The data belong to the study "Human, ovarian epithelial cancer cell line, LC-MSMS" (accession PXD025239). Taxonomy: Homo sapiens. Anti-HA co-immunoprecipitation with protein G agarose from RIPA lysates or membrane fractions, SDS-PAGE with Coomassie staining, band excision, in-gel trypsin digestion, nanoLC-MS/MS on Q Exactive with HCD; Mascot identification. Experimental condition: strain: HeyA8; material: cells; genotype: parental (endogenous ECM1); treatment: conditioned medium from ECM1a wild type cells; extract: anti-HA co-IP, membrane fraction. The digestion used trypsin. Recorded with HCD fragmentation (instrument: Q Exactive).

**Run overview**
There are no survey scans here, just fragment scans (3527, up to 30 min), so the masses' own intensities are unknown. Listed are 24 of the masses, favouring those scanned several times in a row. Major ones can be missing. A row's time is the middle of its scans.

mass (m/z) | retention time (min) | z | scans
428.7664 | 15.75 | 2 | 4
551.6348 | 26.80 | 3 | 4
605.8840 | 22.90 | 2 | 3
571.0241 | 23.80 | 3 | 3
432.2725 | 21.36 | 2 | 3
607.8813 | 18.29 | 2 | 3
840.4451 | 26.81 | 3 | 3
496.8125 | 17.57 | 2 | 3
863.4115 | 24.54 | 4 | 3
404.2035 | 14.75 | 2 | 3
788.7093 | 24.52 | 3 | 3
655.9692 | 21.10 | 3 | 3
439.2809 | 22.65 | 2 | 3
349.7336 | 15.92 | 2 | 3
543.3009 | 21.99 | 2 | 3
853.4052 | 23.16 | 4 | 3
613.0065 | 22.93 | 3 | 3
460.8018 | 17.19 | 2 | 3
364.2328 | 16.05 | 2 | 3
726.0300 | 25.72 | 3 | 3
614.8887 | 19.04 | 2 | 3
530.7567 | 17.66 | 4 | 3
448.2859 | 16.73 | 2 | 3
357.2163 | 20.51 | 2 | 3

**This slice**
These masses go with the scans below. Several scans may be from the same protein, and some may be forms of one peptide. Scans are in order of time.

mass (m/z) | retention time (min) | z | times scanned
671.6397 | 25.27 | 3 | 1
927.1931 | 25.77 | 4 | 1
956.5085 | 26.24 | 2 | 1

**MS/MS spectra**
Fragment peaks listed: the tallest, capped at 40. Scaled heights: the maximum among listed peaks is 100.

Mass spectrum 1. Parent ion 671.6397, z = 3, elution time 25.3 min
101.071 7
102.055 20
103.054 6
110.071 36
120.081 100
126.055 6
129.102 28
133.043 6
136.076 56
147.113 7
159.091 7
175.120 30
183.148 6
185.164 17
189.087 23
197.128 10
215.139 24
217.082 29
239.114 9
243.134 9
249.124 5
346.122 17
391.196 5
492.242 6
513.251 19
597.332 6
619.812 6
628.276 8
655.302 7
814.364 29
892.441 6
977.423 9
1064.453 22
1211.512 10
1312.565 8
Assignment: SEEIEITFSYWDGSGHR - 0.99
Fragment annotation:
101.071 7 ?
102.055 20 immonium E
103.054 6 ?
110.071 36 immonium H
120.081 100 immonium F
126.055 6 ?
129.102 28 ?
133.043 6 ?
136.076 56 immonium Y
147.113 7 ?
159.091 7 immonium W
175.120 30 y1
183.148 6 ?
185.164 17 ?
189.087 23 a2
197.128 10 IT-H2O internal
215.139 24 IT internal
217.082 29 b2
239.114 9 ?
243.134 9 EI internal
249.124 5 TF internal
346.122 17 b3
391.196 5 ?
492.242 6 ?
513.251 19 y5
597.332 6 ?
619.812 6 ?
628.276 8 y6
655.302 7 ?
814.364 29 y7
892.441 6 ?
977.423 9 y8
1064.453 22 y9
1211.512 10 y10
1312.565 8 y11

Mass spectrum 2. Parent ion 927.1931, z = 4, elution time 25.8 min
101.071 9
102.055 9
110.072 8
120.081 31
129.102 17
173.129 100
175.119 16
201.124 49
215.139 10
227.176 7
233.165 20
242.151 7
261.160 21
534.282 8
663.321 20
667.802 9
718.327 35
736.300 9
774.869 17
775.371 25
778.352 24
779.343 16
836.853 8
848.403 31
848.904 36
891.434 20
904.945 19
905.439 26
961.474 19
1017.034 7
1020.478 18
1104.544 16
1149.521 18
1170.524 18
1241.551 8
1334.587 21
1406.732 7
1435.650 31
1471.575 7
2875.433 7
Assignment: TVIQIHMC(cam)EEEEGDLLLFLTGQEEIDEAC(cam)KR - 0.99
Fragment annotation:
101.071 9 immonium Q
102.055 9 immonium E
110.072 8 immonium H
120.081 31 immonium F
129.102 17 ?
173.129 100 a2
175.119 16 y1
201.124 49 b2
215.139 10 LT internal
227.176 7 LL internal
233.165 20 LF-CO internal
242.151 7 IQ internal
261.160 21 LF internal
534.282 8 y4
663.321 20 y5
667.802 9 y11(2+)
718.327 35 y12(2+)
736.300 9 ?
774.869 17 y13(2+)
775.371 25 y13(2+) isotope
778.352 24 y6
779.343 16 ?
836.853 8 ?
848.403 31 y14(2+)
848.904 36 y14(2+) isotope
891.434 20 y7
904.945 19 y15(2+)
905.439 26 y15(2+) isotope
961.474 19 ?
1017.034 7 ?
1020.478 18 y8
1104.544 16 ?
1149.521 18 y9
1170.524 18 ?
1241.551 8 ?
1334.587 21 ?
1406.732 7 ?
1435.650 31 y12
1471.575 7 ?
2875.433 7 ?

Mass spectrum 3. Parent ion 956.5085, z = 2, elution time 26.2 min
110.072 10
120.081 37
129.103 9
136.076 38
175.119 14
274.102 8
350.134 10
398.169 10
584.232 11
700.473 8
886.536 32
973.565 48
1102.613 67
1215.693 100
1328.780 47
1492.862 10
Assignment: ADSFYIIESGEVSILIR - 0.99
Fragment annotation:
110.072 10 ?
120.081 37 immonium F
129.103 9 ?
136.076 38 immonium Y
175.119 14 y1
274.102 8 b3
350.134 10 DSF internal
398.169 10 SFY internal
584.232 11 b5
700.473 8 y6
886.536 32 y8
973.565 48 y9
1102.613 67 y10
1215.693 100 y11
1328.780 47 y12
1492.862 10 ?

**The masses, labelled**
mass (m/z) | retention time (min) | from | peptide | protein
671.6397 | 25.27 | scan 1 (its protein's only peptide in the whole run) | SEEIEITFSYWDGSGHR | FAM50A (rests on one peptide)
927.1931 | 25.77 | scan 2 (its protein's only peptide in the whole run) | TVIQIHMC(cam)EEEEGDLLLFLTGQEEIDEAC(cam)KR | DHX15 (rests on one peptide)
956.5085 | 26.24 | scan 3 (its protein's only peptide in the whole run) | ADSFYIIESGEVSILIR | PRKAR2A (rests on one peptide)